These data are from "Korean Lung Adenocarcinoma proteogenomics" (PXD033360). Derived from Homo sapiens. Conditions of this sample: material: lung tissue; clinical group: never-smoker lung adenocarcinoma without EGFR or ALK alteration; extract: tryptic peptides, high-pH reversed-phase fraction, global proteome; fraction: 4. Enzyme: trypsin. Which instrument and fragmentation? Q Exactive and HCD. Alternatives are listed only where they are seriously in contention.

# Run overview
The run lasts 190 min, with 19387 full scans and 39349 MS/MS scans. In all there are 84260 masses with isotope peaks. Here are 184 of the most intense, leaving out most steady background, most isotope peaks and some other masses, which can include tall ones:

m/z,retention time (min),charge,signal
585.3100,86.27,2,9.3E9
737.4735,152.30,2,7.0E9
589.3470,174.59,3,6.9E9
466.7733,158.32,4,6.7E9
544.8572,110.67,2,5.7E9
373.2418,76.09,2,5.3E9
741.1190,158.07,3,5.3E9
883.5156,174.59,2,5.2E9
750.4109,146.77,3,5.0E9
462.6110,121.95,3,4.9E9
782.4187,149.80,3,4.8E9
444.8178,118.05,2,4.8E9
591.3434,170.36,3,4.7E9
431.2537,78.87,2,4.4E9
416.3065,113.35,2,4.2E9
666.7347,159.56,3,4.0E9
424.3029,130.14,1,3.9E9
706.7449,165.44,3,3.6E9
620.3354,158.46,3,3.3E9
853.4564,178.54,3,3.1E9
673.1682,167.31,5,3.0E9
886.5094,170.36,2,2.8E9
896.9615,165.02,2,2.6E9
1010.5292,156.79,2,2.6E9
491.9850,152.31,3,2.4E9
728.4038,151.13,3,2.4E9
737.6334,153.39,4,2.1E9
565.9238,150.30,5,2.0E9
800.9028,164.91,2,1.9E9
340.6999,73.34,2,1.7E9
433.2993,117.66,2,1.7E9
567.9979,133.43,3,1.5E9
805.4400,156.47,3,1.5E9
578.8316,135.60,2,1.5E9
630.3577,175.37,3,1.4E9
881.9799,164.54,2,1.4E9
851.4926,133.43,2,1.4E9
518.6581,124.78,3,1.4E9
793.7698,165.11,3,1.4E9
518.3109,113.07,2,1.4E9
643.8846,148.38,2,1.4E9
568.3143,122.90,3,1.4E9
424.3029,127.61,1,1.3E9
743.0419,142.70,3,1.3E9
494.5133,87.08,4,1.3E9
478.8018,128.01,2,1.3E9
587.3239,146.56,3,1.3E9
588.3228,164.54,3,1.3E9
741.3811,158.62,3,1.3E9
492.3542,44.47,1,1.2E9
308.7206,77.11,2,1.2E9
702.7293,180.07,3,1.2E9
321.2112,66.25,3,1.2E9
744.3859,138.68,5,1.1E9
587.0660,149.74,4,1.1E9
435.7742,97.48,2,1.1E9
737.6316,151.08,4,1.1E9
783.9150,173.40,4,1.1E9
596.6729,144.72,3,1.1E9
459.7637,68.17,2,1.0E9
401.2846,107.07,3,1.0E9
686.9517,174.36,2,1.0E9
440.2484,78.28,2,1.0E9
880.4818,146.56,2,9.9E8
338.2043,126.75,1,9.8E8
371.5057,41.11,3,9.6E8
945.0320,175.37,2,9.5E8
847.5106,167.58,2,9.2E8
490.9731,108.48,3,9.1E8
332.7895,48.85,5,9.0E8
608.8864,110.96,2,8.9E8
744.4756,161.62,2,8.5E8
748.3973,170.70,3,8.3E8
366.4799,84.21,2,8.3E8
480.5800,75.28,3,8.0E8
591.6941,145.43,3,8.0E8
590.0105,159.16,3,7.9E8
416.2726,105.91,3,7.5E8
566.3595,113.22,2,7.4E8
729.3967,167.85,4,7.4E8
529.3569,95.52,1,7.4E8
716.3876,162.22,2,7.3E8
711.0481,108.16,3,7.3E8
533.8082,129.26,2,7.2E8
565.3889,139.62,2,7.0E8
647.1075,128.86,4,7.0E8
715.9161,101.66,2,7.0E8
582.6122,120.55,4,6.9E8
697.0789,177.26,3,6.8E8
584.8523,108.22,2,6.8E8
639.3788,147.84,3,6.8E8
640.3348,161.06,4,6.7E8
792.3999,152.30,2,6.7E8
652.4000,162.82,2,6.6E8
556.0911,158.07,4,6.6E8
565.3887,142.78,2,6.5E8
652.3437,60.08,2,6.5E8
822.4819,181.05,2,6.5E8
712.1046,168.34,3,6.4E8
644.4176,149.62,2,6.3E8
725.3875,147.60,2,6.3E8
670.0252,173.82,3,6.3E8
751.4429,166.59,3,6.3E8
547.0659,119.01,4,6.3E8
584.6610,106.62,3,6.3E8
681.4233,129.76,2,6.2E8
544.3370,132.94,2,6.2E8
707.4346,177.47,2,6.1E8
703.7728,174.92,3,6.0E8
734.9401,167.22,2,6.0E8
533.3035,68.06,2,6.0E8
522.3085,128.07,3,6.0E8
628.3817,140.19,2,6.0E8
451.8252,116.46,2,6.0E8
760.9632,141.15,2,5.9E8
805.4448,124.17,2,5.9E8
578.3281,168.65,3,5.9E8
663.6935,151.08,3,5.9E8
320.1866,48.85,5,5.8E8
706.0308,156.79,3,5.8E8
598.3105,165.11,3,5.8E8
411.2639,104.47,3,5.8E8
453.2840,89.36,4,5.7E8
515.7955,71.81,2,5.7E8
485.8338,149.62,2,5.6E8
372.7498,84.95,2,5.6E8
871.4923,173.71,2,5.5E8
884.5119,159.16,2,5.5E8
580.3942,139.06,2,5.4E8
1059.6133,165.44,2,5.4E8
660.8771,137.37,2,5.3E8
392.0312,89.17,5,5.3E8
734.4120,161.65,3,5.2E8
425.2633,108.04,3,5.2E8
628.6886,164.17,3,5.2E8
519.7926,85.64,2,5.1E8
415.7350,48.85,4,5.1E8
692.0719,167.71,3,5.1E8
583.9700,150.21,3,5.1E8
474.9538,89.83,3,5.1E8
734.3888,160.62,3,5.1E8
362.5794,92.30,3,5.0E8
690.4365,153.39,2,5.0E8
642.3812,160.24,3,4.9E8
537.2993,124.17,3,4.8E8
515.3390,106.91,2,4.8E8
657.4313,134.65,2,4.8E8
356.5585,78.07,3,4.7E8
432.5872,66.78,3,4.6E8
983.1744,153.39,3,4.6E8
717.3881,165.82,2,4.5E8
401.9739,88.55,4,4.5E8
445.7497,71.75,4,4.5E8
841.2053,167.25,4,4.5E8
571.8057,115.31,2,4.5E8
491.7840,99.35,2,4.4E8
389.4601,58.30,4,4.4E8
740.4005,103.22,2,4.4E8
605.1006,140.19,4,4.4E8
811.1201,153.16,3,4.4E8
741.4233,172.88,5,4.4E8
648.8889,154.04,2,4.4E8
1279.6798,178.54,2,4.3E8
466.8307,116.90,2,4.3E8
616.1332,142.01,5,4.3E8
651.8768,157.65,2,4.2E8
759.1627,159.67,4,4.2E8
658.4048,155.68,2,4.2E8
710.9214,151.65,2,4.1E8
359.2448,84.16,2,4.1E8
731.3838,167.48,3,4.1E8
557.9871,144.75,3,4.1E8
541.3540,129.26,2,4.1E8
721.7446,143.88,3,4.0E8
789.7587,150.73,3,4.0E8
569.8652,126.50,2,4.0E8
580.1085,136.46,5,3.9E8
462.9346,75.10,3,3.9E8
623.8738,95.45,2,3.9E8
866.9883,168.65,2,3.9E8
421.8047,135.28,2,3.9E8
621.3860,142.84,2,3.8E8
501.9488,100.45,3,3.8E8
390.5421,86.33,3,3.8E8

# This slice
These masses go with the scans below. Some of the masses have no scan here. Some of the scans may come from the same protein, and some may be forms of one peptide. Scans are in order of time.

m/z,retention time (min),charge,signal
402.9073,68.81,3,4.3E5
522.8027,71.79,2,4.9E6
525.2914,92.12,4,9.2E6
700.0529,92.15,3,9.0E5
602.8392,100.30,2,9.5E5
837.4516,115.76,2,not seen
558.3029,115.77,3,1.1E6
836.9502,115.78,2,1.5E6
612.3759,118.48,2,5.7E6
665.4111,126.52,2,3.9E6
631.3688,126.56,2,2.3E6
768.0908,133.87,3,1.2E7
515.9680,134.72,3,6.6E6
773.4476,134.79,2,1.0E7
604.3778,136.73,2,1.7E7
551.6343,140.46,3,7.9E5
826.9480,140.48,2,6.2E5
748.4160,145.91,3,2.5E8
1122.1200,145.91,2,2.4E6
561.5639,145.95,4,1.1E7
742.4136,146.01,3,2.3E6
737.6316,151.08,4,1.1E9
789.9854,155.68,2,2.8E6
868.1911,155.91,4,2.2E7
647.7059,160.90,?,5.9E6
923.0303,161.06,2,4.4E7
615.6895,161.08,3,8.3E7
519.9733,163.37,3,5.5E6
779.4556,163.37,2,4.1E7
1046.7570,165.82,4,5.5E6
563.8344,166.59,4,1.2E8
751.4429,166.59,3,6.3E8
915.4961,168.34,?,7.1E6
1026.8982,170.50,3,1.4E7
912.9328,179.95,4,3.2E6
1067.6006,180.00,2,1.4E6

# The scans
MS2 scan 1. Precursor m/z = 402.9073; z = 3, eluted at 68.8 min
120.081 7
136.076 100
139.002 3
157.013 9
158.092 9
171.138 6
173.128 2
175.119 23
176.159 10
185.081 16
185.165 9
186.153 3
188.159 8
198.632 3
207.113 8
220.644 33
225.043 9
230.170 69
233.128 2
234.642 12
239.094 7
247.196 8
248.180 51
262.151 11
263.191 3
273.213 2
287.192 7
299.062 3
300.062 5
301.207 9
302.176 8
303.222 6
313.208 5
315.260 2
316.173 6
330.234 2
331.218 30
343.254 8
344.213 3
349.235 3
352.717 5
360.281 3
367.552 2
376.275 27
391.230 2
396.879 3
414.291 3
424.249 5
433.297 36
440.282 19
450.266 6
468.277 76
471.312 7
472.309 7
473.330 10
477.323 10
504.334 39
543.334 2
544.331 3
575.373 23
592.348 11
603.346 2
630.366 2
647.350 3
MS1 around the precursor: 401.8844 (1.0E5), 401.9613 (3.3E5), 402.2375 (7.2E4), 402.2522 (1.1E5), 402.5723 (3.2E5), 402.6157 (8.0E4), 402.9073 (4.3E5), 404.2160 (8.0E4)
Interpreted peaks: y1 +K[TMT6plex] at 376.28, y2 +G at 433.30, y3 +A at 504.33, y4 +A at 575.37, b1 +[TMT6plex]-T at 331.22, b2 +H at 468.28, b2++ at 234.64, b3++ +Y at 316.17, b2-H2O at 450.27, a1 at 303.22, a2 at 440.28, a3 at 603.35, Y immonium at 136.08, whole tag at 230.17
Candidate sequences:
  [TMT6plex]-THYAAGK[TMT6plex] with an M+1 precursor (confident)
Source protein: Dehydrogenase/reductase SDR family member 9 (DHRS9, Q9BPW9)

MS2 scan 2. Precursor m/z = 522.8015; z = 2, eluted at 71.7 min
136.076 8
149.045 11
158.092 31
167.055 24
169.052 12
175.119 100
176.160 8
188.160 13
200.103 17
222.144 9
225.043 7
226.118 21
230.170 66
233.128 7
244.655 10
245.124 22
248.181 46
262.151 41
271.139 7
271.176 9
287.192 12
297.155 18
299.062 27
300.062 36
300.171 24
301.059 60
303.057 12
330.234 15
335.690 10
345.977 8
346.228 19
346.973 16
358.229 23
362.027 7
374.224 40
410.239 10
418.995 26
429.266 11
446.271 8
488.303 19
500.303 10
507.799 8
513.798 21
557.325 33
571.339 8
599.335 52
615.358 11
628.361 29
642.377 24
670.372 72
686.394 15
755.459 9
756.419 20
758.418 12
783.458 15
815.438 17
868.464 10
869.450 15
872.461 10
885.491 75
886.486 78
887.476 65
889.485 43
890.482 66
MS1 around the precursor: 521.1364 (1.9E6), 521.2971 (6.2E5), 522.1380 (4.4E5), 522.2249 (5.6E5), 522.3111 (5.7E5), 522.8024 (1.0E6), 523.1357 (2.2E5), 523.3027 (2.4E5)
Interpreted peaks: y1 +R at 175.12, y2 +S at 262.15, y4 +AI at 446.27, y7 +SPQ at 758.42, b1 +[TMT6plex]-G at 287.19, b2 +S at 374.22, b4 +PQ at 599.34, b5 +A at 670.37, b6 +I at 783.46, y1-NH3 at 158.09, y2-NH3 at 245.12, a2 at 346.23, a4 at 571.34, a5 at 642.38, a6 at 755.46, precursor-H2O++ at 513.80, internal PQA at 297.16, internal PQAI at 410.24, whole tag at 230.17
Candidate sequences:
  [TMT6plex]-GSPQAISR (confident)
Source protein: Protein ELYS (AHCTF1, Q8WYP5)

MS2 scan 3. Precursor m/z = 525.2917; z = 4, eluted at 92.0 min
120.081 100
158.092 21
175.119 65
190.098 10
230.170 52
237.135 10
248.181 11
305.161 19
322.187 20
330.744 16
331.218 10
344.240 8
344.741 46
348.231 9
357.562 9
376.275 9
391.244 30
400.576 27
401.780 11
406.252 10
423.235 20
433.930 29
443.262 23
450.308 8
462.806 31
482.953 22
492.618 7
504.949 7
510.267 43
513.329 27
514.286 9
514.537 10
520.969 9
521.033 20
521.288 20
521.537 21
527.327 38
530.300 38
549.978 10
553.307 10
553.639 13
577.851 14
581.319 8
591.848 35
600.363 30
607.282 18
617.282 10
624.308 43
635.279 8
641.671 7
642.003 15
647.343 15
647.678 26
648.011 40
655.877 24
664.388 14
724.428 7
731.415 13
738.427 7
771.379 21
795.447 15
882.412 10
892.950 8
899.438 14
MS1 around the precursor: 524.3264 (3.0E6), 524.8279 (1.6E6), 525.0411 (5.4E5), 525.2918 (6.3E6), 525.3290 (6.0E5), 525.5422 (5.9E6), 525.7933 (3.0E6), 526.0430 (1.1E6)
Interpreted peaks: y1 +R at 175.12, y2 +F at 322.19, y3 +T at 423.24, y4 +S at 510.27, y5 +N at 624.31, y6 +F at 771.38, y7 +Q at 899.44, b1 +[TMT6plex]-T at 331.22, b2++ +K[TMT6plex] at 344.74, b5+++ +PRE at 357.56, b6++ +E at 600.36, b6+++ at 400.58, b7++ +Q at 664.39, b7+++ at 443.26, b9+++ +FN at 530.30, y1-NH3 at 158.09, y2-NH3 at 305.16, y5-NH3 at 607.28, y7-NH3 at 882.41, b4-NH3++ at 462.81, b5-NH3++ at 527.33, b6-NH3++ at 591.85, b7-NH3++ at 655.88, precursor-NH3++++ at 521.03, F immonium at 120.08, whole tag at 230.17, precursor-NH3++++ iso1 at 521.29, precursor-NH3++++ iso2 at 521.54
Candidate sequences:
  [TMT6plex]-TK[TMT6plex]PREEQFNSTFR (confident)
Source protein: Immunoglobulin heavy constant gamma 2 (IGHG2, P01859)

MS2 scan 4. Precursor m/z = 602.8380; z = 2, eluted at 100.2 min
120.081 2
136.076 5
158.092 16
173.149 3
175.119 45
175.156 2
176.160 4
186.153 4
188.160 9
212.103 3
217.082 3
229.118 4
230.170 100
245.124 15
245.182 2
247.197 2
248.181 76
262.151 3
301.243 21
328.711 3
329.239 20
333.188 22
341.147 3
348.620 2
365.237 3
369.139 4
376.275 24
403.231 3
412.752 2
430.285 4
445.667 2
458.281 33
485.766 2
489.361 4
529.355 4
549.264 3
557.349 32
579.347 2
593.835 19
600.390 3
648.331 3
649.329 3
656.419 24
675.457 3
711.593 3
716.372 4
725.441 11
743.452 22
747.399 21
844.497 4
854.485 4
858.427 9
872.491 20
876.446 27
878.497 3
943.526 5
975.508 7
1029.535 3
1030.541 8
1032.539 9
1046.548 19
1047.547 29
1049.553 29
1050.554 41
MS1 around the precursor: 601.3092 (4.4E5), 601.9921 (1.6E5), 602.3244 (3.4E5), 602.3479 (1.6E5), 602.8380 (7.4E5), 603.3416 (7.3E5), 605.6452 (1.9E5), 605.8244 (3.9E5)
Interpreted peaks: y1 +R at 175.12, y2 +S at 262.15, y3 +A at 333.19, y5 +SE at 549.26, y6 +V at 648.33, y7 +V at 747.40, y8 +E at 876.45, b1 +[TMT6plex]-V at 329.24, b2 +E at 458.28, b3 +V at 557.35, b4 +V at 656.42, b5 +S at 743.45, b6 +E at 872.49, b7 +A at 943.53, y1-NH3 at 158.09, y2-NH3 at 245.12, y8-H2O at 858.43, b5-H2O at 725.44, b6-H2O at 854.49, a1 at 301.24, a2 at 430.29, a3 at 529.36, a6 at 844.50, precursor-H2O++ at 593.84, internal SE at 217.08, internal EV at 229.12, whole tag at 230.17
Candidate sequences:
  [TMT6plex]-VEVVSEASR (confident)
Source protein: Oxysterol-binding protein-related protein 1 (OSBPL1A, Q9BXW6)

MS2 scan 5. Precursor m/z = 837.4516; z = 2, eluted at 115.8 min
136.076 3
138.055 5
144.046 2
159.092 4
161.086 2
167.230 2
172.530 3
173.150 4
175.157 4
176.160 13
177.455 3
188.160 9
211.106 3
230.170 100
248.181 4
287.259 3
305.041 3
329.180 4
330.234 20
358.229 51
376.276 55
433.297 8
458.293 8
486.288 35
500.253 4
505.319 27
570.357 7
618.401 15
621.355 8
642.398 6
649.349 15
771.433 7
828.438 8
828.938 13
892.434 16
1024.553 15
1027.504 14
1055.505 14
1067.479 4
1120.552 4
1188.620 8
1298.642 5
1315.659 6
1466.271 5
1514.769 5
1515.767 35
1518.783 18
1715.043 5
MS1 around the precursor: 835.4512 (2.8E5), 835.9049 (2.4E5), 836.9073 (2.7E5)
Interpreted peaks: y1 +K[TMT6plex] at 376.28, y2 +E at 505.32, y3 +I at 618.40, y7 at 1024.55, y9 +QY at 1315.66, b1 +[TMT6plex]-Q at 358.23, b2 +Q at 486.29, b3 +Y at 649.35, b6 +GEG at 892.43, b7 +Y at 1055.51, y9-NH3 at 1298.64, a1 at 330.23, a2 at 458.29, a3 at 621.36, a7 at 1027.50, precursor-NH3++ at 828.44, Y immonium at 136.08, whole tag at 230.17, precursor-NH3++ iso1 at 828.94
Candidate sequences:
  [TMT6plex]-QQYGEGYIEK[TMT6plex] with an M+1 precursor (confident)
Source protein: Dehydrogenase/reductase SDR family member 9 (DHRS9, Q9BPW9)

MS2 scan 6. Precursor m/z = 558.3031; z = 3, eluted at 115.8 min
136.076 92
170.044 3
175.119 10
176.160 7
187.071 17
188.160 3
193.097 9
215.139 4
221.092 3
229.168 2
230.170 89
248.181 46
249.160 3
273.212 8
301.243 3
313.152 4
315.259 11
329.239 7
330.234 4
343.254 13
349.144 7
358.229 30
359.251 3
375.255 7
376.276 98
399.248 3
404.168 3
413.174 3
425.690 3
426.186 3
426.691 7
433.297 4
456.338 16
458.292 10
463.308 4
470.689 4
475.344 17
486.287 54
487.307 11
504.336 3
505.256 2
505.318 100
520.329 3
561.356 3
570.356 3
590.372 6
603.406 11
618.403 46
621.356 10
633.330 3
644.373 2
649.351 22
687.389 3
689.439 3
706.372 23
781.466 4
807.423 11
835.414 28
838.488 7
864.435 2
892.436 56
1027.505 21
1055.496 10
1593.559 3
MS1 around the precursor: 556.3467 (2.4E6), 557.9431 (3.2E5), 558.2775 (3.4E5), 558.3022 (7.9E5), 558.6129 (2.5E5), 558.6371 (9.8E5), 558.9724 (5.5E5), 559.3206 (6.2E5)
Interpreted peaks: y1 +K[TMT6plex] at 376.28, y2 +E at 505.32, y3 +I at 618.40, y4 +Y at 781.47, y5 +G at 838.49, b1 +[TMT6plex]-Q at 358.23, b2 +Q at 486.29, b3 +Y at 649.35, b4 +G at 706.37, b5 +E at 835.41, b6 +G at 892.44, b7 +Y at 1055.50, y1-NH3 at 359.25, y2-H2O at 487.31, a1 at 330.23, a2 at 458.29, a3 at 621.36, a5 at 807.42, a7 at 1027.51, internal GE at 187.07, internal YG-CO at 193.10, internal YG at 221.09, Y immonium at 136.08, whole tag at 230.17
Candidate sequences:
  [TMT6plex]-QQYGEGYIEK[TMT6plex] (confident)
Source protein: Dehydrogenase/reductase SDR family member 9 (DHRS9, Q9BPW9)

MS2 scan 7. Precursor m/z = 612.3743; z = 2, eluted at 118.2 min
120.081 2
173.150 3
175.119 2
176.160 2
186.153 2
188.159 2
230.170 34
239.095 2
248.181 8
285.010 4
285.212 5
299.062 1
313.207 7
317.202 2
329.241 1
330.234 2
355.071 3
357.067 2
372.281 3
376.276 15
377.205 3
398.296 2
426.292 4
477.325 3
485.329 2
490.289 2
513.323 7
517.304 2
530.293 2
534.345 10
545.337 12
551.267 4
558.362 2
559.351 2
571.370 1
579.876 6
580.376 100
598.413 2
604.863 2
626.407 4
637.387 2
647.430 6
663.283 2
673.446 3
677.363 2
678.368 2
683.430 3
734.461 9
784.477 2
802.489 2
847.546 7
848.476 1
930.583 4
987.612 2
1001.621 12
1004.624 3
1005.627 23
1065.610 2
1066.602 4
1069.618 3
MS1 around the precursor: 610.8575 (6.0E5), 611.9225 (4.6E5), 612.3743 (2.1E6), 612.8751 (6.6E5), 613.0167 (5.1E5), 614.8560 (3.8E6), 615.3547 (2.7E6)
Interpreted peaks: y1 +K[TMT6plex] at 376.28, y2 +T at 477.33, y4 +GL at 647.43, y5 +S at 734.46, y6 +L at 847.55, b1 +[TMT6plex]-M[Oxidation] at 377.21, b2 +L at 490.29, b6 at 848.48, b2-CH4SO at 426.29, b3-CH4SO at 513.32, b5-CH4SO at 683.43, b6-CH4SO at 784.48, precursor-CH4SO++ at 580.38, whole tag at 230.17
Candidate sequences:
  [TMT6plex]-M[Oxidation]LSGLTK[TMT6plex] (tentative)
  [TMT6plex]-M[Oxidation]ISGITK[TMT6plex] (tentative)
Source protein: ATP-binding cassette sub-family A member 6 (ABCA6, Q8N139) (or a close relative)

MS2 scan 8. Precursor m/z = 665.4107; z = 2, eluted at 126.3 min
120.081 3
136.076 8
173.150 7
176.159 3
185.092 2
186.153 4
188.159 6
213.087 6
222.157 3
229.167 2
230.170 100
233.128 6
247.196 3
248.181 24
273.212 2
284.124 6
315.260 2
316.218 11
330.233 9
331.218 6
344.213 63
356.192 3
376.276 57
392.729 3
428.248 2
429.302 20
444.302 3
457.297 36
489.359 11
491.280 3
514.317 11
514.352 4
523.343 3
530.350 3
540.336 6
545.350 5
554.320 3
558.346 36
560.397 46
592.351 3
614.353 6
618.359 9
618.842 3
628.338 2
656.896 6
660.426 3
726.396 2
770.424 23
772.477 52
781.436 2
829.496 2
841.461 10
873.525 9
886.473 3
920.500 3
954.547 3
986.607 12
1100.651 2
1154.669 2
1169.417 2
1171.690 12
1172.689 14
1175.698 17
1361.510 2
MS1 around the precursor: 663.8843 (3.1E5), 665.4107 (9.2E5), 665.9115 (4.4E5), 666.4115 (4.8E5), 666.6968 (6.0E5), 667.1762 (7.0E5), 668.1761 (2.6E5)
Interpreted peaks: y1 +K[TMT6plex] at 376.28, y2 +L at 489.36, y3 +A at 560.40, y5 +PD at 772.48, y6 +T at 873.53, y7 +L at 986.61, b1 +[TMT6plex]-N at 344.21, b2 +L at 457.30, b3 +T at 558.35, b5 +PD at 770.42, b6 +A at 841.46, b7 +L at 954.55, b3-H2O at 540.34, a1 at 316.22, a2 at 429.30, a3 at 530.35, precursor-NH3++ at 656.90, internal PD-CO at 185.09, internal PD at 213.09, internal PDA at 284.12, whole tag at 230.17
Candidate sequences:
  [TMT6plex]-NLTPDALK[TMT6plex] (confident)
Source protein: Calpain-1 catalytic subunit (CAPN1, P07384)

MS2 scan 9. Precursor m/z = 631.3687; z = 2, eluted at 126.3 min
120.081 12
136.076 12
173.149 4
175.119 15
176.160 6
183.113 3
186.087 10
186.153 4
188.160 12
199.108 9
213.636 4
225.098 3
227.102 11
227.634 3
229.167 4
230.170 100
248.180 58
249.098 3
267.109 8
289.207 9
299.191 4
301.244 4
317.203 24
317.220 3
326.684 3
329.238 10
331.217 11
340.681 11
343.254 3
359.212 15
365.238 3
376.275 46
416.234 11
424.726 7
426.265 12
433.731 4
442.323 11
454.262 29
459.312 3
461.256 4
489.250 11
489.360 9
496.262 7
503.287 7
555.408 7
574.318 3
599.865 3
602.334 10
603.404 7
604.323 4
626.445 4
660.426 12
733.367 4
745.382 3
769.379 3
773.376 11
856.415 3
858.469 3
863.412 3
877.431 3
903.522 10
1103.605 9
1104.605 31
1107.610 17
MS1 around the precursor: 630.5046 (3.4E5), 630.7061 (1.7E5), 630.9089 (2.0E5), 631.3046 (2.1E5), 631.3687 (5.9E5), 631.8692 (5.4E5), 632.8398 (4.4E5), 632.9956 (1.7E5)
Interpreted peaks: y1 +K[TMT6plex] at 376.28, y2 +L at 489.36, y3 +N at 603.40, y4 +G at 660.43, y6 +GW at 903.52, b1 +[TMT6plex]-E at 359.21, b2 +G at 416.23, b5 +WGN at 773.38, a1 at 331.22, a3 at 574.32, a5 at 745.38, whole tag at 230.17
Candidate sequences:
  [TMT6plex]-EGWGNLK[TMT6plex] (confident)
Source protein: Acyl-coenzyme A synthetase ACSM3, mitochondrial (ACSM3, Q53FZ2)

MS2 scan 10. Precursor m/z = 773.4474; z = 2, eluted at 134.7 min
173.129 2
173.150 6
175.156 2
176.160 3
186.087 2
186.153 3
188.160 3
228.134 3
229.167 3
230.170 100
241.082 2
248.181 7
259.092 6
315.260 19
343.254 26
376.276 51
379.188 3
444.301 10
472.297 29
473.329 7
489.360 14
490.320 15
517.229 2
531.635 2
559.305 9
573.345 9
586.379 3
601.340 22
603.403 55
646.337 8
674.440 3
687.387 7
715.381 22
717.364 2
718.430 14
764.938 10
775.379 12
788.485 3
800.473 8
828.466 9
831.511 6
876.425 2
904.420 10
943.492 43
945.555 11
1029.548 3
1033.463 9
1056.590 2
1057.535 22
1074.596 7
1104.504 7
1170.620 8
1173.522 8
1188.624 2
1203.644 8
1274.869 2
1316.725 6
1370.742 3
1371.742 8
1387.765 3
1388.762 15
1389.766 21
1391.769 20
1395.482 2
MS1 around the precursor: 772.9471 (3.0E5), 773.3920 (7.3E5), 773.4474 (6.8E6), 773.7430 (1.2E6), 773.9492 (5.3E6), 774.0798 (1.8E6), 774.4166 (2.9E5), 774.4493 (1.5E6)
Interpreted peaks: y1 +K[TMT6plex] at 376.28, y2 +I at 489.36, y3 +N at 603.40, y4 +D at 718.43, y5 +I at 831.51, y6 +N at 945.56, y7 +E at 1074.60, y8 +E at 1203.64, b1 +[TMT6plex]-L at 343.25, b2 +E at 472.30, b3 +E at 601.34, b4 +N at 715.38, b5 +I at 828.47, b6 +D at 943.49, b7 +N at 1057.54, b8 +I at 1170.62, y3-NH3 at 586.38, y7-H2O at 1056.59, a1 at 315.26, a2 at 444.30, a3 at 573.35, a4 at 687.39, a5 at 800.47, a7 at 1029.55, precursor-NH3++ at 764.94, internal NI at 228.13, internal EE-H2O at 241.08, internal EE at 259.09, whole tag at 230.17
Candidate sequences:
  [TMT6plex]-LEENIDNIK[TMT6plex] (confident)
Source protein: DNA repair protein RAD50 (RAD50, Q92878)

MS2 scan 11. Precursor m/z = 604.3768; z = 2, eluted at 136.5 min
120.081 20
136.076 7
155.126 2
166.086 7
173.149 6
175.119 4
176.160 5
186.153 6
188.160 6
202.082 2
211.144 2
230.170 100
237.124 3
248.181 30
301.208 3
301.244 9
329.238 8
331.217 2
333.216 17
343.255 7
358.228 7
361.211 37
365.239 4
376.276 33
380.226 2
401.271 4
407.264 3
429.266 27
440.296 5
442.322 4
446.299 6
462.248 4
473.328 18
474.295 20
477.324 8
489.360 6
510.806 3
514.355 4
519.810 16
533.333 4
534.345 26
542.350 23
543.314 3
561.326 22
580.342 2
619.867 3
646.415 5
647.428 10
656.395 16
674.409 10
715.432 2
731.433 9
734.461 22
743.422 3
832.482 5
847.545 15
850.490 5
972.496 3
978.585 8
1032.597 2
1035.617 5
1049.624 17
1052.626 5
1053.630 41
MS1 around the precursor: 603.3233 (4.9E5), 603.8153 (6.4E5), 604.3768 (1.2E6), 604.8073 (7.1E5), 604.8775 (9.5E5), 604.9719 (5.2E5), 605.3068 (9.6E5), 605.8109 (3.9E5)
Interpreted peaks: y1 +K[TMT6plex] at 376.28, y2 +T at 477.32, y4 +GL at 647.43, y5 +S at 734.46, y6 +L at 847.55, b1 +[TMT6plex]-M at 361.21, b2 +L at 474.30, b3 +S at 561.33, b5 +GL at 731.43, b6 +T at 832.48, b3-H2O at 543.31, a1 at 333.22, a2 at 446.30, a3 at 533.33, whole tag at 230.17
Candidate sequences:
  [TMT6plex]-MLSGLTK[TMT6plex] (doubtful)
  [TMT6plex]-MISGITK[TMT6plex] (doubtful)
  [TMT6plex]-MLSLGTK[TMT6plex] (doubtful)
Source protein: ATP-binding cassette sub-family A member 6 (ABCA6, Q8N139) (or a close relative), if the peptide is right

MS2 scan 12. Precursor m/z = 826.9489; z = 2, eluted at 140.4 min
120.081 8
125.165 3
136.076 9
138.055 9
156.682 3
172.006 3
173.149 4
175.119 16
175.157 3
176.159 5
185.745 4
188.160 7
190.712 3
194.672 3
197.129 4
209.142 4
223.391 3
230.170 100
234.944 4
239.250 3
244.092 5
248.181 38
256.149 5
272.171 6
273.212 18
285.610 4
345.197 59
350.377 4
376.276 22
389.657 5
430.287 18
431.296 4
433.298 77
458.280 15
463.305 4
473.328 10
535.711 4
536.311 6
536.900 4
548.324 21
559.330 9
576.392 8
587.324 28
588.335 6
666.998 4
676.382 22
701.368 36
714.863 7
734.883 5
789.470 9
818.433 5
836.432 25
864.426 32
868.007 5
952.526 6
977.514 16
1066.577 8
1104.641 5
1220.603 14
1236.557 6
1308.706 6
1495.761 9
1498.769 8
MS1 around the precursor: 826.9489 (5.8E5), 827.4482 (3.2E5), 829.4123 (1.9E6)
Interpreted peaks: y1 +K[TMT6plex] at 376.28, y2 +G at 433.30, y3 +D at 548.32, y4 +Q at 676.38, y5 +I at 789.47, y6 +Y at 952.53, y7 +N at 1066.58, y9 +IE at 1308.71, b1 +[TMT6plex]-D at 345.20, b2 +I at 458.28, b3 +E at 587.32, b4 +N at 701.37, b5 +Y at 864.43, b6 +I at 977.51, b8 +QD at 1220.60, a2 at 430.29, a3 at 559.33, a5 at 836.43, precursor-NH3++ at 818.43, internal EN at 244.09, Y immonium at 136.08, whole tag at 230.17
Candidate sequences:
  [TMT6plex]-DIENYIQDGK[TMT6plex] (confident)
Source protein: DNA repair protein RAD50 (RAD50, Q92878)

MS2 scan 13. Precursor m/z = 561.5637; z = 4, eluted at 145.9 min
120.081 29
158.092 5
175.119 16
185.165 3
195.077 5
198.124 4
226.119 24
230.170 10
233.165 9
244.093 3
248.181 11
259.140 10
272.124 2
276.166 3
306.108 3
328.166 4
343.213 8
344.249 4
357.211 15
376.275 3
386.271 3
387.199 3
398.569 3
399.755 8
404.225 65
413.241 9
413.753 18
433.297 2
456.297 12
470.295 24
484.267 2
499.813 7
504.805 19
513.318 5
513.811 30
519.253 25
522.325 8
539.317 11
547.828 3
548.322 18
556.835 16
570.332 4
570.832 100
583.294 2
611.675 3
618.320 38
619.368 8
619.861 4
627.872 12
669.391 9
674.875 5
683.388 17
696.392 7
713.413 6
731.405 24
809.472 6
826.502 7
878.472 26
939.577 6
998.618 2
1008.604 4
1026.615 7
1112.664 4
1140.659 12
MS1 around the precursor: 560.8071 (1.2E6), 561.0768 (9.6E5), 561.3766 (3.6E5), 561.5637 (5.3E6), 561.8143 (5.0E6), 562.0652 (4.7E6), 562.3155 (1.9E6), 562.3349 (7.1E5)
Interpreted peaks: y1 +R at 175.12, y2 +T at 276.17, y4 +GA at 404.23, y5 +D at 519.25, y6 +V at 618.32, y7 +I at 731.41, y8 +F at 878.47, b1 +[TMT6plex]-R at 386.27, b4 +PTE at 713.41, b4++ at 357.21, b5 +L at 826.50, b5++ at 413.75, b6 +L at 939.58, b6++ at 470.30, b7 +S at 1026.62, b7++ at 513.81, b8 +N at 1140.66, b8++ at 570.83, b10++ +PQ at 683.39, y1-NH3 at 158.09, y2-NH3 at 259.14, y4-NH3 at 387.20, b4-NH3 at 696.39, b5-NH3 at 809.47, b7-H2O at 1008.60, b7-H2O++ at 504.81, b10-NH3++ at 674.88, a7 at 998.62, a8 at 1112.66, internal PQ-CO at 198.12, internal PQ at 226.12, internal DGA at 244.09, internal VDG at 272.12, F immonium at 120.08, whole tag at 230.17
Candidate sequences:
  [TMT6plex]-RPTELLSNPQFIVDGATR (confident)
Source protein: Calpain-1 catalytic subunit (CAPN1, P07384)

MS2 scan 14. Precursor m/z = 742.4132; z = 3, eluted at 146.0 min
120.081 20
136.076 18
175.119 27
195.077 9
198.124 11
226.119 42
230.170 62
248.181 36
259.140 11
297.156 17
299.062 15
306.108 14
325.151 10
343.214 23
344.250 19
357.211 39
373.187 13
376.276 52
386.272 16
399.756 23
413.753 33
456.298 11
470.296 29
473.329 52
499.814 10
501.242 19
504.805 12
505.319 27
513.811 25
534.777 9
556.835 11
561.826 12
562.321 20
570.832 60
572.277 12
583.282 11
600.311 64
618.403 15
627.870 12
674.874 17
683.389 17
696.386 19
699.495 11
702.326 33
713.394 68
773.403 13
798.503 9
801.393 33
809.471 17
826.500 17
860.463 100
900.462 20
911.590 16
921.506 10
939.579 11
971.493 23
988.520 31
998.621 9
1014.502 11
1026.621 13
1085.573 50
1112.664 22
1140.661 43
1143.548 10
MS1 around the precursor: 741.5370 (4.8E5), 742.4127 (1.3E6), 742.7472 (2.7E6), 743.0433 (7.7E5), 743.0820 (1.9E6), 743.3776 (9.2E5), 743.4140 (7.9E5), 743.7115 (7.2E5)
Compared with scan 13, the neutral mass is about 18.01 Da lighter. Recurring here: that scan's b6, b6++, b7, b7++, b8, b8++, b10++ and y1. Moved by the same mass: scan 13's y5 to 501.24, y6 to 600.31, y7 to 713.39, y8 to 860.46.
Interpreted peaks: y1 +R at 175.12, y5 at 501.24, y6 +V at 600.31, y7 +I at 713.39, y8 +F at 860.46, y9 +Q at 988.52, y10 +P at 1085.57, b1 +[TMT6plex]-R at 386.27, b4++ +PTE at 357.21, b5 +L at 826.50, b5++ at 413.75, b6 +L at 939.58, b6++ at 470.30, b7 +S at 1026.62, b7++ at 513.81, b8 +N at 1140.66, b8++ at 570.83, b10++ +PQ at 683.39, y2-NH3 at 259.14, y6-NH3 at 583.28, y9-NH3 at 971.49, y10-NH3++ at 534.78, b4-NH3 at 696.39, b5-NH3 at 809.47, b7-H2O++ at 504.81, b8-H2O++ at 561.83, b8-NH3++ at 562.32, b10-NH3++ at 674.87, a5 at 798.50, a6 at 911.59, a7 at 998.62, a8 at 1112.66, internal PQ-CO at 198.12, internal PQ at 226.12, internal VD[Dehydrated]GA at 325.15, internal PQF at 373.19, F immonium at 120.08, whole tag at 230.17
Candidate sequences:
  [TMT6plex]-RPTELLSNPQFIVD[Dehydrated]GATR (fairly confident)
Source protein: Calpain-1 catalytic subunit (CAPN1, P07384)

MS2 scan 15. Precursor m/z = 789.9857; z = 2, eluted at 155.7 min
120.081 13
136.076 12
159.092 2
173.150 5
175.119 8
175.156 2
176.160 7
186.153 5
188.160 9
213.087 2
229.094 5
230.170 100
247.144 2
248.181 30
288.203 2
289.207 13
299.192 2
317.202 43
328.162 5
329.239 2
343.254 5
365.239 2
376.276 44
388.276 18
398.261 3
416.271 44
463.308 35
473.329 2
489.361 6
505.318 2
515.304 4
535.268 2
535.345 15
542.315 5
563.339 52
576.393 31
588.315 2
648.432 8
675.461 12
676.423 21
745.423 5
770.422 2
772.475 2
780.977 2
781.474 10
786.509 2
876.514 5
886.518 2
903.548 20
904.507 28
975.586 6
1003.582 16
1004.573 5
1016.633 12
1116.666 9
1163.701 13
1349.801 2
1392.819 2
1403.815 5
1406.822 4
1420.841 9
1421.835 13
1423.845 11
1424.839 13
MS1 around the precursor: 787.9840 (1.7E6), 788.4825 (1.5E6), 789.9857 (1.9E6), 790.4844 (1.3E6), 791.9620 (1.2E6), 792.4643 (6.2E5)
Interpreted peaks: y1 +K[TMT6plex] at 376.28, y2 +S at 463.31, y3 +L at 576.39, y4 +V at 675.46, y6 +NN at 903.55, y7 +I at 1016.63, y8 +F at 1163.70, b1 +[TMT6plex]-S at 317.20, b2 +V at 416.27, b3 +F at 563.34, b4 +I at 676.42, b6 +NN at 904.51, b7 +V at 1003.58, b8 +L at 1116.67, y5-NH3 at 772.48, y6-NH3 at 886.52, b2-H2O at 398.26, a1 at 289.21, a2 at 388.28, a3 at 535.35, a4 at 648.43, a6 at 876.51, a7 at 975.59, precursor-H2O++ at 780.98, precursor-NH3++ at 781.47, internal NN at 229.09, internal VF at 247.14, internal NNV at 328.16, F immonium at 120.08, whole tag at 230.17
Candidate sequences:
  [TMT6plex]-SVFINNVLSK[TMT6plex] (confident)
Source protein: Protein ELYS (AHCTF1, Q8WYP5)

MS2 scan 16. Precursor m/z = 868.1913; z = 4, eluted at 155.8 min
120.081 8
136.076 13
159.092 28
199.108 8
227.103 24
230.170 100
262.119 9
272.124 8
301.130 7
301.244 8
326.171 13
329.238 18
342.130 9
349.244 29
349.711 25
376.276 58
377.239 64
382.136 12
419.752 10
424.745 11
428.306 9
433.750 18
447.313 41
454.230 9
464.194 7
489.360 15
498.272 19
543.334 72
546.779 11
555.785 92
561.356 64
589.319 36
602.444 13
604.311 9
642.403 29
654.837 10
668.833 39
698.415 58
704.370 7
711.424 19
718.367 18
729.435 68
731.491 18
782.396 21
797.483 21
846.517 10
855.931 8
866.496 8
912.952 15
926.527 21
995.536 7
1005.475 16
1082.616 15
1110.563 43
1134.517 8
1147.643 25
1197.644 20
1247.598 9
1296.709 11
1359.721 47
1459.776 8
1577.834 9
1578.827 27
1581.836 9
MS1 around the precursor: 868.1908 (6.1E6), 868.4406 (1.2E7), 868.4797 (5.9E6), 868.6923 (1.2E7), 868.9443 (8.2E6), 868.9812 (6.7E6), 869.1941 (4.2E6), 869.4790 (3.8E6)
Interpreted peaks: y1 +K[TMT6plex] at 376.28, y2 +A at 447.31, y3 +N at 561.36, y4 +H at 698.42, y4++ at 349.71, y5 +V at 797.48, y6 +E at 926.53, y8 +GV at 1082.62, y9 +D at 1197.64, y10 +V at 1296.71, y11 +Y at 1459.78, b1 +[TMT6plex]-V at 329.24, b2 +V at 428.31, b3 +D at 543.33, b4 +V at 642.40, b5 +S at 729.44, b6 +H at 866.50, b6++ at 433.75, b7 +E at 995.54, b7++ at 498.27, b8 +D at 1110.56, b8++ at 555.79, b9++ +P at 604.31, b10++ +E at 668.83, b11++ +V at 718.37, b12++ +Q at 782.40, b13++ +F at 855.93, b14++ +N at 912.95, b5-H2O at 711.42, b6-H2O++ at 424.75, b8-H2O++ at 546.78, a1 at 301.24, internal PE-CO at 199.11, internal PE at 227.10, internal FN at 262.12, internal VDG at 272.12, internal NW at 301.13, internal PEV at 326.17, internal EDP at 342.13, internal HED at 382.14, internal PEVQ at 454.23, internal NWY at 464.19, F immonium at 120.08, Y immonium at 136.08, W immonium at 159.09, whole tag at 230.17
Candidate sequences:
  [TMT6plex]-VVDVSHEDPEVQFNWYVDGVEVHNAK[TMT6plex] (confident)
Source protein: Immunoglobulin heavy constant gamma 2 (IGHG2, P01859)

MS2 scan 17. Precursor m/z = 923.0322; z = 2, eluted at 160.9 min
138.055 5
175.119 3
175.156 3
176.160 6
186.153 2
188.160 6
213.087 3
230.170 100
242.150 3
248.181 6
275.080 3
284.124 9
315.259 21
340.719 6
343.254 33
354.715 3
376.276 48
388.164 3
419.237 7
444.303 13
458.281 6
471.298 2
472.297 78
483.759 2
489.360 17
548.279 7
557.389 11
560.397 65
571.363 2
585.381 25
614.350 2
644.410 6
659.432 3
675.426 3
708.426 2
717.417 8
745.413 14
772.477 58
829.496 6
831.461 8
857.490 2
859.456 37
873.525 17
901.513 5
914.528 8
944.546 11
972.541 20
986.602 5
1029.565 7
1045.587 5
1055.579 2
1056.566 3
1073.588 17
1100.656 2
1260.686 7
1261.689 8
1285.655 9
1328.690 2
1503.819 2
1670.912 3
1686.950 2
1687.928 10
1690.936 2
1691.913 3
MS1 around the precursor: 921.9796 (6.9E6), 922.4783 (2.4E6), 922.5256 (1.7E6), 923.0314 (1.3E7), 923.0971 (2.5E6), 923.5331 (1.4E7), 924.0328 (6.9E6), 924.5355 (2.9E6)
Compared with scan 8, this peptide measures about 515.24 Da heavier. Recurring here: that scan's y1, y2, y3, y5, y6 and y7. Moved by the same mass: that scan's b1 to 859.46 (b5 here), b2 to 972.54 (b6 here), b3 to 1073.59 (b7 here).
Interpreted peaks: y1 +K[TMT6plex] at 376.28, y2 +L at 489.36, y3 +A at 560.40, y4 +D at 675.43, y5 +P at 772.48, y6 +T at 873.53, y7 +L at 986.60, y8 +N at 1100.66, y9 +C[Carbamidomethyl] at 1260.69, b1 +[TMT6plex]-L at 343.25, b2 +E at 472.30, b3 +I at 585.38, b4 +C[Carbamidomethyl] at 745.41, b5 +N at 859.46, b6 +L at 972.54, b7 +T at 1073.59, b7-H2O at 1055.58, b7-NH3 at 1056.57, a1 at 315.26, a2 at 444.30, a3 at 557.39, a4 at 717.42, a5 at 831.46, a6 at 944.55, a7 at 1045.59, internal PD at 213.09, internal C[Carbamidomethyl]N at 275.08, internal PDA at 284.12, internal IC[Carbamidomethyl]N at 388.16, whole tag at 230.17, y9 iso1 at 1261.69
Candidate sequences:
  [TMT6plex]-LEIC[Carbamidomethyl]NLTPDALK[TMT6plex] (confident)
Source protein: Calpain-1 catalytic subunit (CAPN1, P07384)

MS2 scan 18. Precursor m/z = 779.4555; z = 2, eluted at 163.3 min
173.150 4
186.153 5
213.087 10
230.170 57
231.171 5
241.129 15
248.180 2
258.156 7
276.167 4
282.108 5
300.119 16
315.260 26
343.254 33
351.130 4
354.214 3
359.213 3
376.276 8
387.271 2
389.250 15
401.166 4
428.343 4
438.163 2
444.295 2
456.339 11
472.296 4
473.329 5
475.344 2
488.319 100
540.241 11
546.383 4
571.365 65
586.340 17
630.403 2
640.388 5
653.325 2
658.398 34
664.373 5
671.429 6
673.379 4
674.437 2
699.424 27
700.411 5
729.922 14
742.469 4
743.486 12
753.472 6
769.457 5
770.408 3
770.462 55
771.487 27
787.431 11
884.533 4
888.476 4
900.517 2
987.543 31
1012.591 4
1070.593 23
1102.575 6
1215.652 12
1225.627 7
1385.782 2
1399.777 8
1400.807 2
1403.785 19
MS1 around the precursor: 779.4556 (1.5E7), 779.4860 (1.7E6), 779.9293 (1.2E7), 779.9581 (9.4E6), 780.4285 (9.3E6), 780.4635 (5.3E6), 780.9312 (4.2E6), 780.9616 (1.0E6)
Interpreted peaks: y2 +LV at 231.17, y3 +R at 387.27, y4 +T at 488.32, y7 +PSD at 787.43, y8 +L at 900.52, y9 +S at 987.54, y10 +D at 1102.58, y11 +L at 1215.65, b1 +[TMT6plex]-L at 343.25, b2 +L at 456.34, b3 +D at 571.37, b4 +S at 658.40, b5 +L at 771.49, b8 +PSD at 1070.59, b10++ +TR at 664.37, y7-NH3 at 770.41, b4-H2O at 640.39, b5-H2O at 753.47, a1 at 315.26, a2 at 428.34, a4 at 630.40, a5 at 743.49, internal TR at 258.16, internal PSD-H2O at 282.11, internal PSD at 300.12, internal PSDT at 401.17, whole tag at 230.17
Candidate sequences:
  [TMT6plex]-LLDSLPSDTRLV (confident)
Source protein: Plasma protease C1 inhibitor (SERPING1, P05155)

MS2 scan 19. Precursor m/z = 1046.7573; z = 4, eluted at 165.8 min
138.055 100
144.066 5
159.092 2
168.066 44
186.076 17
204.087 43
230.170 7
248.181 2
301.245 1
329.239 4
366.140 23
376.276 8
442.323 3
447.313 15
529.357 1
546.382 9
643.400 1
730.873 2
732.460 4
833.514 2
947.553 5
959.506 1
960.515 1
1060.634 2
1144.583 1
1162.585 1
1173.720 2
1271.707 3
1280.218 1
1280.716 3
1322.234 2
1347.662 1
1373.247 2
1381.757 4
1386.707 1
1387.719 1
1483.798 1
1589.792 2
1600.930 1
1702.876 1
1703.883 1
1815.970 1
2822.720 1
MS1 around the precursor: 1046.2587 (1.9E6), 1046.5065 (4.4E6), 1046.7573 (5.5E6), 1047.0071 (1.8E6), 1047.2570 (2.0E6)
Interpreted peaks: y1 +K[TMT6plex] at 376.28, y2 +A at 447.31, y3 +V at 546.38, y4 +W at 732.46, y5 +T at 833.51, y6 +N at 947.55, y7 +I at 1060.63, y8 +L at 1173.72, y12 at 1600.93, b1 +[TMT6plex]-V at 329.24, b2 +L at 442.32, b3 +S at 529.36, b4 +N at 643.40, b7 +NSD at 959.51, b9 +AN at 1144.58, b11 +LE at 1386.71, a1 at 301.25, HexNAc fragment oxonium at 138.06, HexNAc fragment oxonium at 144.07, HexNAc-2H2O oxonium at 168.07, HexNAc-H2O oxonium at 186.08, HexNAc oxonium at 204.09, HexHexNAc oxonium at 366.14, Y0++ at 1280.22, Y1++ at 1381.76, W immonium at 159.09, whole tag at 230.17, b7 iso1 at 960.52, Y0++ iso1 at 1280.72, b11 iso1 at 1387.72
Candidate sequences:
  [TMT6plex]-VLSN[Glycan:HexNAc4Hex5]NSDANLELINTWVAK[TMT6plex] with an M+2 precursor (fairly confident)
Source protein: Plasma protease C1 inhibitor (SERPING1, P05155)

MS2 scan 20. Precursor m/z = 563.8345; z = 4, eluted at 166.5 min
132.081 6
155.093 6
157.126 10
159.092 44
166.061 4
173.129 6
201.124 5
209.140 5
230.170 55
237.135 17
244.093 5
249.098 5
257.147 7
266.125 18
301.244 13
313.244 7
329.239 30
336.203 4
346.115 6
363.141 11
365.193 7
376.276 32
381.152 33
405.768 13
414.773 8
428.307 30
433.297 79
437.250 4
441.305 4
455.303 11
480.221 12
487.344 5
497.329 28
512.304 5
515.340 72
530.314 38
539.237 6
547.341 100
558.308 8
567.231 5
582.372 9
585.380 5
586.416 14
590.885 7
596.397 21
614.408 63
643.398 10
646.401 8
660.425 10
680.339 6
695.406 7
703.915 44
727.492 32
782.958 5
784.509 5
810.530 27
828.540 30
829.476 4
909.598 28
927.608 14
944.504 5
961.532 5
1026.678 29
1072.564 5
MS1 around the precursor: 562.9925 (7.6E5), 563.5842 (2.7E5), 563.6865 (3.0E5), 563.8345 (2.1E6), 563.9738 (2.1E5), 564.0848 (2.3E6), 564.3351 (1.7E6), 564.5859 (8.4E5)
Interpreted peaks: y1 +K[TMT6plex] at 376.28, y2 +G at 433.30, y3 +N at 547.34, y4 +L at 660.43, y6 +DW at 961.53, b1 +[TMT6plex]-V at 329.24, b2 +V at 428.31, b3 +S at 515.34, b4 +V at 614.41, b5 +L at 727.49, b6 +T at 828.54, b7 +V at 927.61, b8 +V at 1026.68, b9++ +H at 582.37, b10++ +Q at 646.40, b11++ +D at 703.92, y3-NH3 at 530.31, y4-NH3 at 643.40, y5-NH3 at 829.48, y6-NH3 at 944.50, y7-NH3 at 1072.56, b3-H2O at 497.33, b4-H2O at 596.40, b6-H2O at 810.53, b7-H2O at 909.60, b11-NH3++ at 695.41, a1 at 301.24, a3 at 487.34, a4 at 586.42, internal TV-CO at 173.13, internal TV at 201.12, internal VH-CO at 209.14, internal VH at 237.14, internal QD at 244.09, internal HQ at 266.13, internal VVH at 336.20, internal VHQ at 365.19, internal HQD at 381.15, internal TVVH at 437.25, internal VHQD at 480.22, internal HQDW at 567.23, W immonium at 159.09, whole tag at 230.17
Candidate sequences:
  [TMT6plex]-VVSVLTVVHQDWLNGK[TMT6plex] (confident)
Source protein: Immunoglobulin heavy constant gamma 2 (IGHG2, P01859)

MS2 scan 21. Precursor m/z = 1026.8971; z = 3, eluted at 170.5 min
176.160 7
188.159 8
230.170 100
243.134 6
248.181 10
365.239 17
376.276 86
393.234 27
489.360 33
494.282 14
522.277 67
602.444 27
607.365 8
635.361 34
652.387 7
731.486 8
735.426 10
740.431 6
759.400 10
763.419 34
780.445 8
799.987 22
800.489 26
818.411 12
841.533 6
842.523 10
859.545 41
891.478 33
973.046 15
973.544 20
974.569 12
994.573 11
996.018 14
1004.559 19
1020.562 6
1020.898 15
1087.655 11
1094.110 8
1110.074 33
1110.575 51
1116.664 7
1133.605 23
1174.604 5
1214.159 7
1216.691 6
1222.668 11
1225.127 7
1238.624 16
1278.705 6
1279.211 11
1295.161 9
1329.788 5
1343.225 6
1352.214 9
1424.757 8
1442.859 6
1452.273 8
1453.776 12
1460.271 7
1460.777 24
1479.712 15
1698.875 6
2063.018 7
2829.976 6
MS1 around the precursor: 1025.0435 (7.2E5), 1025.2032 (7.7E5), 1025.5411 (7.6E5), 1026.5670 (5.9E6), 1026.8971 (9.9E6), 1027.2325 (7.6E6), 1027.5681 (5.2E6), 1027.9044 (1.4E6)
Interpreted peaks: y1 +K[TMT6plex] at 376.28, y2 +I at 489.36, y3 +L at 602.44, y4 +E at 731.49, y5 +Q at 859.55, y6 +D at 974.57, y7 +L at 1087.66, y8 +E at 1216.69, y9 +L at 1329.79, y10 +I at 1442.86, y11++ +R at 799.99, y15++ at 973.05, y17++ +LE at 1094.11, y20++ +LQQ at 1278.71, y21++ +E at 1343.23, b1 +[TMT6plex]-Y at 393.23, b2 +E at 522.28, b3 +L at 635.36, b4 +Q at 763.42, b5 +Q at 891.48, b6 +L at 1004.56, b7 +E at 1133.61, b11 at 1479.71, b12++ +R at 818.41, b15++ +ILE at 996.02, b17++ +LD at 1110.07, b19++ +QE at 1238.62, b20++ +L at 1295.16, y5-H2O at 841.53, y5-NH3 at 842.52, a1 at 365.24, a2 at 494.28, a3 at 607.37, a4 at 735.43, precursor-H2O+++ at 1020.56, internal EL at 243.13, whole tag at 230.17, y11++ iso1 at 800.49, y15++ iso1 at 973.54, precursor-H2O+++ iso1 at 1020.90, b17++ iso1 at 1110.58, y20++ iso1 at 1279.21
Candidate sequences:
  [TMT6plex]-YELQQLEGSSDRILELDQELIK[TMT6plex] with an M+1 precursor (confident)
Source protein: DNA repair protein RAD50 (RAD50, Q92878)

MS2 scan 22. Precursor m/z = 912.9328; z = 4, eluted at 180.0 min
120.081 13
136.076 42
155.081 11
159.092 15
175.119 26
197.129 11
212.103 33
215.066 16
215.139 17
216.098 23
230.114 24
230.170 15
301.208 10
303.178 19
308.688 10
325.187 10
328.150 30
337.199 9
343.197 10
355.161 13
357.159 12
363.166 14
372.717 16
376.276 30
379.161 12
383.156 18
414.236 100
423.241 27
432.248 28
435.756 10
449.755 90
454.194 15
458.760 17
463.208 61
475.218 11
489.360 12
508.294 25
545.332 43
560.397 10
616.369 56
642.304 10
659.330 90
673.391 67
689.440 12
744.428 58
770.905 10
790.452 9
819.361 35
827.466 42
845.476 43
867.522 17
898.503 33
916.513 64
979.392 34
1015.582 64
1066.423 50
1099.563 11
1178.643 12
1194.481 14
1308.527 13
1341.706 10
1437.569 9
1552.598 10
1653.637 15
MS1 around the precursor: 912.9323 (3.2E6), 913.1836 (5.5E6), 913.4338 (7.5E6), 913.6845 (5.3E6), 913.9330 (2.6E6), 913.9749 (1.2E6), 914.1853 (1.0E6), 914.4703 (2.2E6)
Interpreted peaks: y1 +R at 175.12, y2 +Q at 303.18, y3 +C[Carbamidomethyl] at 463.21, y5 +PV at 659.33, y6 +C[Carbamidomethyl] at 819.36, y7 +C[Carbamidomethyl] at 979.39, y8 +S at 1066.42, y9 +Q at 1194.48, y10 +N at 1308.53, y11 +E at 1437.57, y12 +D at 1552.60, y13 +T at 1653.64, b1 +[TMT6plex]-A at 301.21, b2 +M at 432.25, b3 +L at 545.33, b4 +A at 616.37, b5 +G at 673.39, b6 +A at 744.43, b7 +T at 845.48, b8 +A at 916.51, b9 +V at 1015.58, b10 +Y at 1178.64, y5-NH3 at 642.30, b2-H2O at 414.24, b7-H2O at 827.47, b8-H2O at 898.50, internal PV at 197.13, internal TQ-H2O at 212.10, internal IT at 215.14, internal SQ at 216.10, internal TQ at 230.11, internal ITQ-H2O at 325.19, internal ITQ at 343.20, internal C[Carbamidomethyl]PV at 357.16, internal SQF at 363.17, internal YSQ at 379.16, F immonium at 120.08, Y immonium at 136.08, whole tag at 230.17
Candidate sequences:
  [TMT6plex]-AMLAGATAVYSQFITQLTDENQSC[Carbamidomethyl]C[Carbamidomethyl]PVC[Carbamidomethyl]QR (confident)
Source protein: DNA repair protein RAD50 (RAD50, Q92878)

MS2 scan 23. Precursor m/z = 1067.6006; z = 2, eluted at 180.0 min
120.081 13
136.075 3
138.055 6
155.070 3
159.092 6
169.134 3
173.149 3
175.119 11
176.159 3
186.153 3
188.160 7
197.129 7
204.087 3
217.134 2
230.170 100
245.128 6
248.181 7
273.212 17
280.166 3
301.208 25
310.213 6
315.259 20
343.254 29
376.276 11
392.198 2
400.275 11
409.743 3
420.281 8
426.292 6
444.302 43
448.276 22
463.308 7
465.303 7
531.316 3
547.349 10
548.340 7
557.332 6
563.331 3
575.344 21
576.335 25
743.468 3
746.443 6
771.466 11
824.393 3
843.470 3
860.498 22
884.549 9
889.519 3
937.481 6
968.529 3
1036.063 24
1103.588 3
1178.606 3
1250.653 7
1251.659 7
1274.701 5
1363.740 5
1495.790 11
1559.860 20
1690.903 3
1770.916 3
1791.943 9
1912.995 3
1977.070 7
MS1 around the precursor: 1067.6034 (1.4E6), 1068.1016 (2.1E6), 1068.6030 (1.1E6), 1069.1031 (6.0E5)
Interpreted peaks: y1 +R at 175.12, y4 +FLQ at 563.33, y7 +PLS at 860.50, y9 +NE at 1103.59, y10 +F at 1250.65, y11 +I at 1363.74, y13 +PV at 1559.86, y14 +M at 1690.90, y15 +T at 1791.94, b1 +[TMT6plex]-I at 343.25, b2 +T at 444.30, b3 +M at 575.34, b5 +PV at 771.47, b6 +I at 884.55, b9 +FNE at 1274.70, y7-NH3 at 843.47, b2-H2O at 426.29, b3-H2O at 557.33, a1 at 315.26, a3 at 547.35, a5 at 743.47, internal PVI at 310.21, F immonium at 120.08, whole tag at 230.17, y10 iso1 at 1251.66
Candidate sequences:
  [TMT6plex]-ITMPVIFNEPLSFLQR (confident)
Source protein: Oxysterol-binding protein-related protein 1 (OSBPL1A, Q9BXW6)

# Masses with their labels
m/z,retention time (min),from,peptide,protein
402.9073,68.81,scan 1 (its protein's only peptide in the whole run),[TMT6plex]-THYAAGK[TMT6plex] with an M+1 precursor,DHRS9 (rests on one peptide)
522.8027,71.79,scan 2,[TMT6plex]-GSPQAISR,AHCTF1
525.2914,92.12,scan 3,[TMT6plex]-TK[TMT6plex]PREEQFNSTFR,IGHG2
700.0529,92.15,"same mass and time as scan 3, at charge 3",[TMT6plex]-TK[TMT6plex]PREEQFNSTFR,IGHG2
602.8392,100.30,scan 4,[TMT6plex]-VEVVSEASR,OSBPL1A
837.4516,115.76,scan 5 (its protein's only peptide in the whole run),[TMT6plex]-QQYGEGYIEK[TMT6plex] with an M+1 precursor,DHRS9 (rests on one peptide)
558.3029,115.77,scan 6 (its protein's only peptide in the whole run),[TMT6plex]-QQYGEGYIEK[TMT6plex],DHRS9 (rests on one peptide)
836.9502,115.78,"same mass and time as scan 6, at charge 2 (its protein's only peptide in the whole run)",[TMT6plex]-QQYGEGYIEK[TMT6plex],DHRS9 (rests on one peptide)
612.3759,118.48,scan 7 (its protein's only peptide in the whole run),[TMT6plex]-M[Oxidation]LSGLTK[TMT6plex] (I or L uncertain),ABCA6 (or a close relative) (rests on one peptide)
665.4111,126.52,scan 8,[TMT6plex]-NLTPDALK[TMT6plex],CAPN1
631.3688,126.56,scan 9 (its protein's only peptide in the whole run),[TMT6plex]-EGWGNLK[TMT6plex],ACSM3 (rests on one peptide)
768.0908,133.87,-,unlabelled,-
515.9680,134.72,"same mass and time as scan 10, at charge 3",[TMT6plex]-LEENIDNIK[TMT6plex],RAD50
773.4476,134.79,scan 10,[TMT6plex]-LEENIDNIK[TMT6plex],RAD50
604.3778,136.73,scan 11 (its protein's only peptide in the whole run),[TMT6plex]-MLSGLTK[TMT6plex] (only a guess),"ABCA6 (or a close relative), if the peptide is right (rests on one peptide)"
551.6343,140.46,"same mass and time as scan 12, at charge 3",[TMT6plex]-DIENYIQDGK[TMT6plex],RAD50
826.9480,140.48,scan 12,[TMT6plex]-DIENYIQDGK[TMT6plex],RAD50
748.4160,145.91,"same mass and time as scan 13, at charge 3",[TMT6plex]-RPTELLSNPQFIVDGATR,CAPN1
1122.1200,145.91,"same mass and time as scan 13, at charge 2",[TMT6plex]-RPTELLSNPQFIVDGATR,CAPN1
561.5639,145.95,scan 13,[TMT6plex]-RPTELLSNPQFIVDGATR,CAPN1
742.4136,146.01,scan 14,[TMT6plex]-RPTELLSNPQFIVD[Dehydrated]GATR,CAPN1
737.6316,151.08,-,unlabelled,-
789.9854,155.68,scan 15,[TMT6plex]-SVFINNVLSK[TMT6plex],AHCTF1
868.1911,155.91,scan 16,[TMT6plex]-VVDVSHEDPEVQFNWYVDGVEVHNAK[TMT6plex],IGHG2
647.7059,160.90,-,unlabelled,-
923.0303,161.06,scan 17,[TMT6plex]-LEIC[Carbamidomethyl]NLTPDALK[TMT6plex],CAPN1
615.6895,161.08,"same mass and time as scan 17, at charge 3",[TMT6plex]-LEIC[Carbamidomethyl]NLTPDALK[TMT6plex],CAPN1
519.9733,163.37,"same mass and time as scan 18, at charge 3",[TMT6plex]-LLDSLPSDTRLV,SERPING1
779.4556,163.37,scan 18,[TMT6plex]-LLDSLPSDTRLV,SERPING1
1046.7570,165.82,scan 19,[TMT6plex]-VLSN[Glycan:HexNAc4Hex5]NSDANLELINTWVAK[TMT6plex] with an M+2 precursor,SERPING1
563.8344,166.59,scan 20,[TMT6plex]-VVSVLTVVHQDWLNGK[TMT6plex],IGHG2
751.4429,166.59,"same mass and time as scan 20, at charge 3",[TMT6plex]-VVSVLTVVHQDWLNGK[TMT6plex],IGHG2
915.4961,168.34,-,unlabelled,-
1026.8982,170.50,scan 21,[TMT6plex]-YELQQLEGSSDRILELDQELIK[TMT6plex] with an M+1 precursor,RAD50
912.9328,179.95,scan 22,[TMT6plex]-AMLAGATAVYSQFITQLTDENQSC[Carbamidomethyl]C[Carbamidomethyl]PVC[Carbamidomethyl]QR,RAD50
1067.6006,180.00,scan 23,[TMT6plex]-ITMPVIFNEPLSFLQR,OSBPL1A

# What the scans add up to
- Scans 1, 5 and 6: 2 peptides of Dehydrogenase/reductase SDR family member 9 (DHRS9, Q9BPW9). These scans cover residues 236-245 and 279-285 of its 319 residues.
- Scans 2 and 15: 2 peptides of Protein ELYS (AHCTF1, Q8WYP5). These scans cover residues 1052-1061 and 1159-1166 of its 2266 residues.
- Scans 3, 16 and 20: 3 peptides of Immunoglobulin heavy constant gamma 2 (IGHG2, P01859). These scans cover residues 142-196 of its 395 residues.
- Scans 4 and 23: 2 peptides of Oxysterol-binding protein-related protein 1 (OSBPL1A, Q9BXW6). These scans cover residues 401-409 and 564-579 of its 950 residues.
- Scans 8, 13, 14 and 17: 3 peptides of Calpain-1 catalytic subunit (CAPN1, P07384). These scans cover residues 87-104 and 348-359 of its 714 residues.
- Scans 10, 12, 21 and 22: 4 peptides of DNA repair protein RAD50 (RAD50, Q92878). These scans cover residues 462-483, 657-686, 960-969 and 1060-1068 of its 1312 residues.
- Scans 18 and 19: 2 peptides of Plasma protease C1 inhibitor (SERPING1, P05155). These scans cover residues 250-268 and 277-288 of its 500 residues.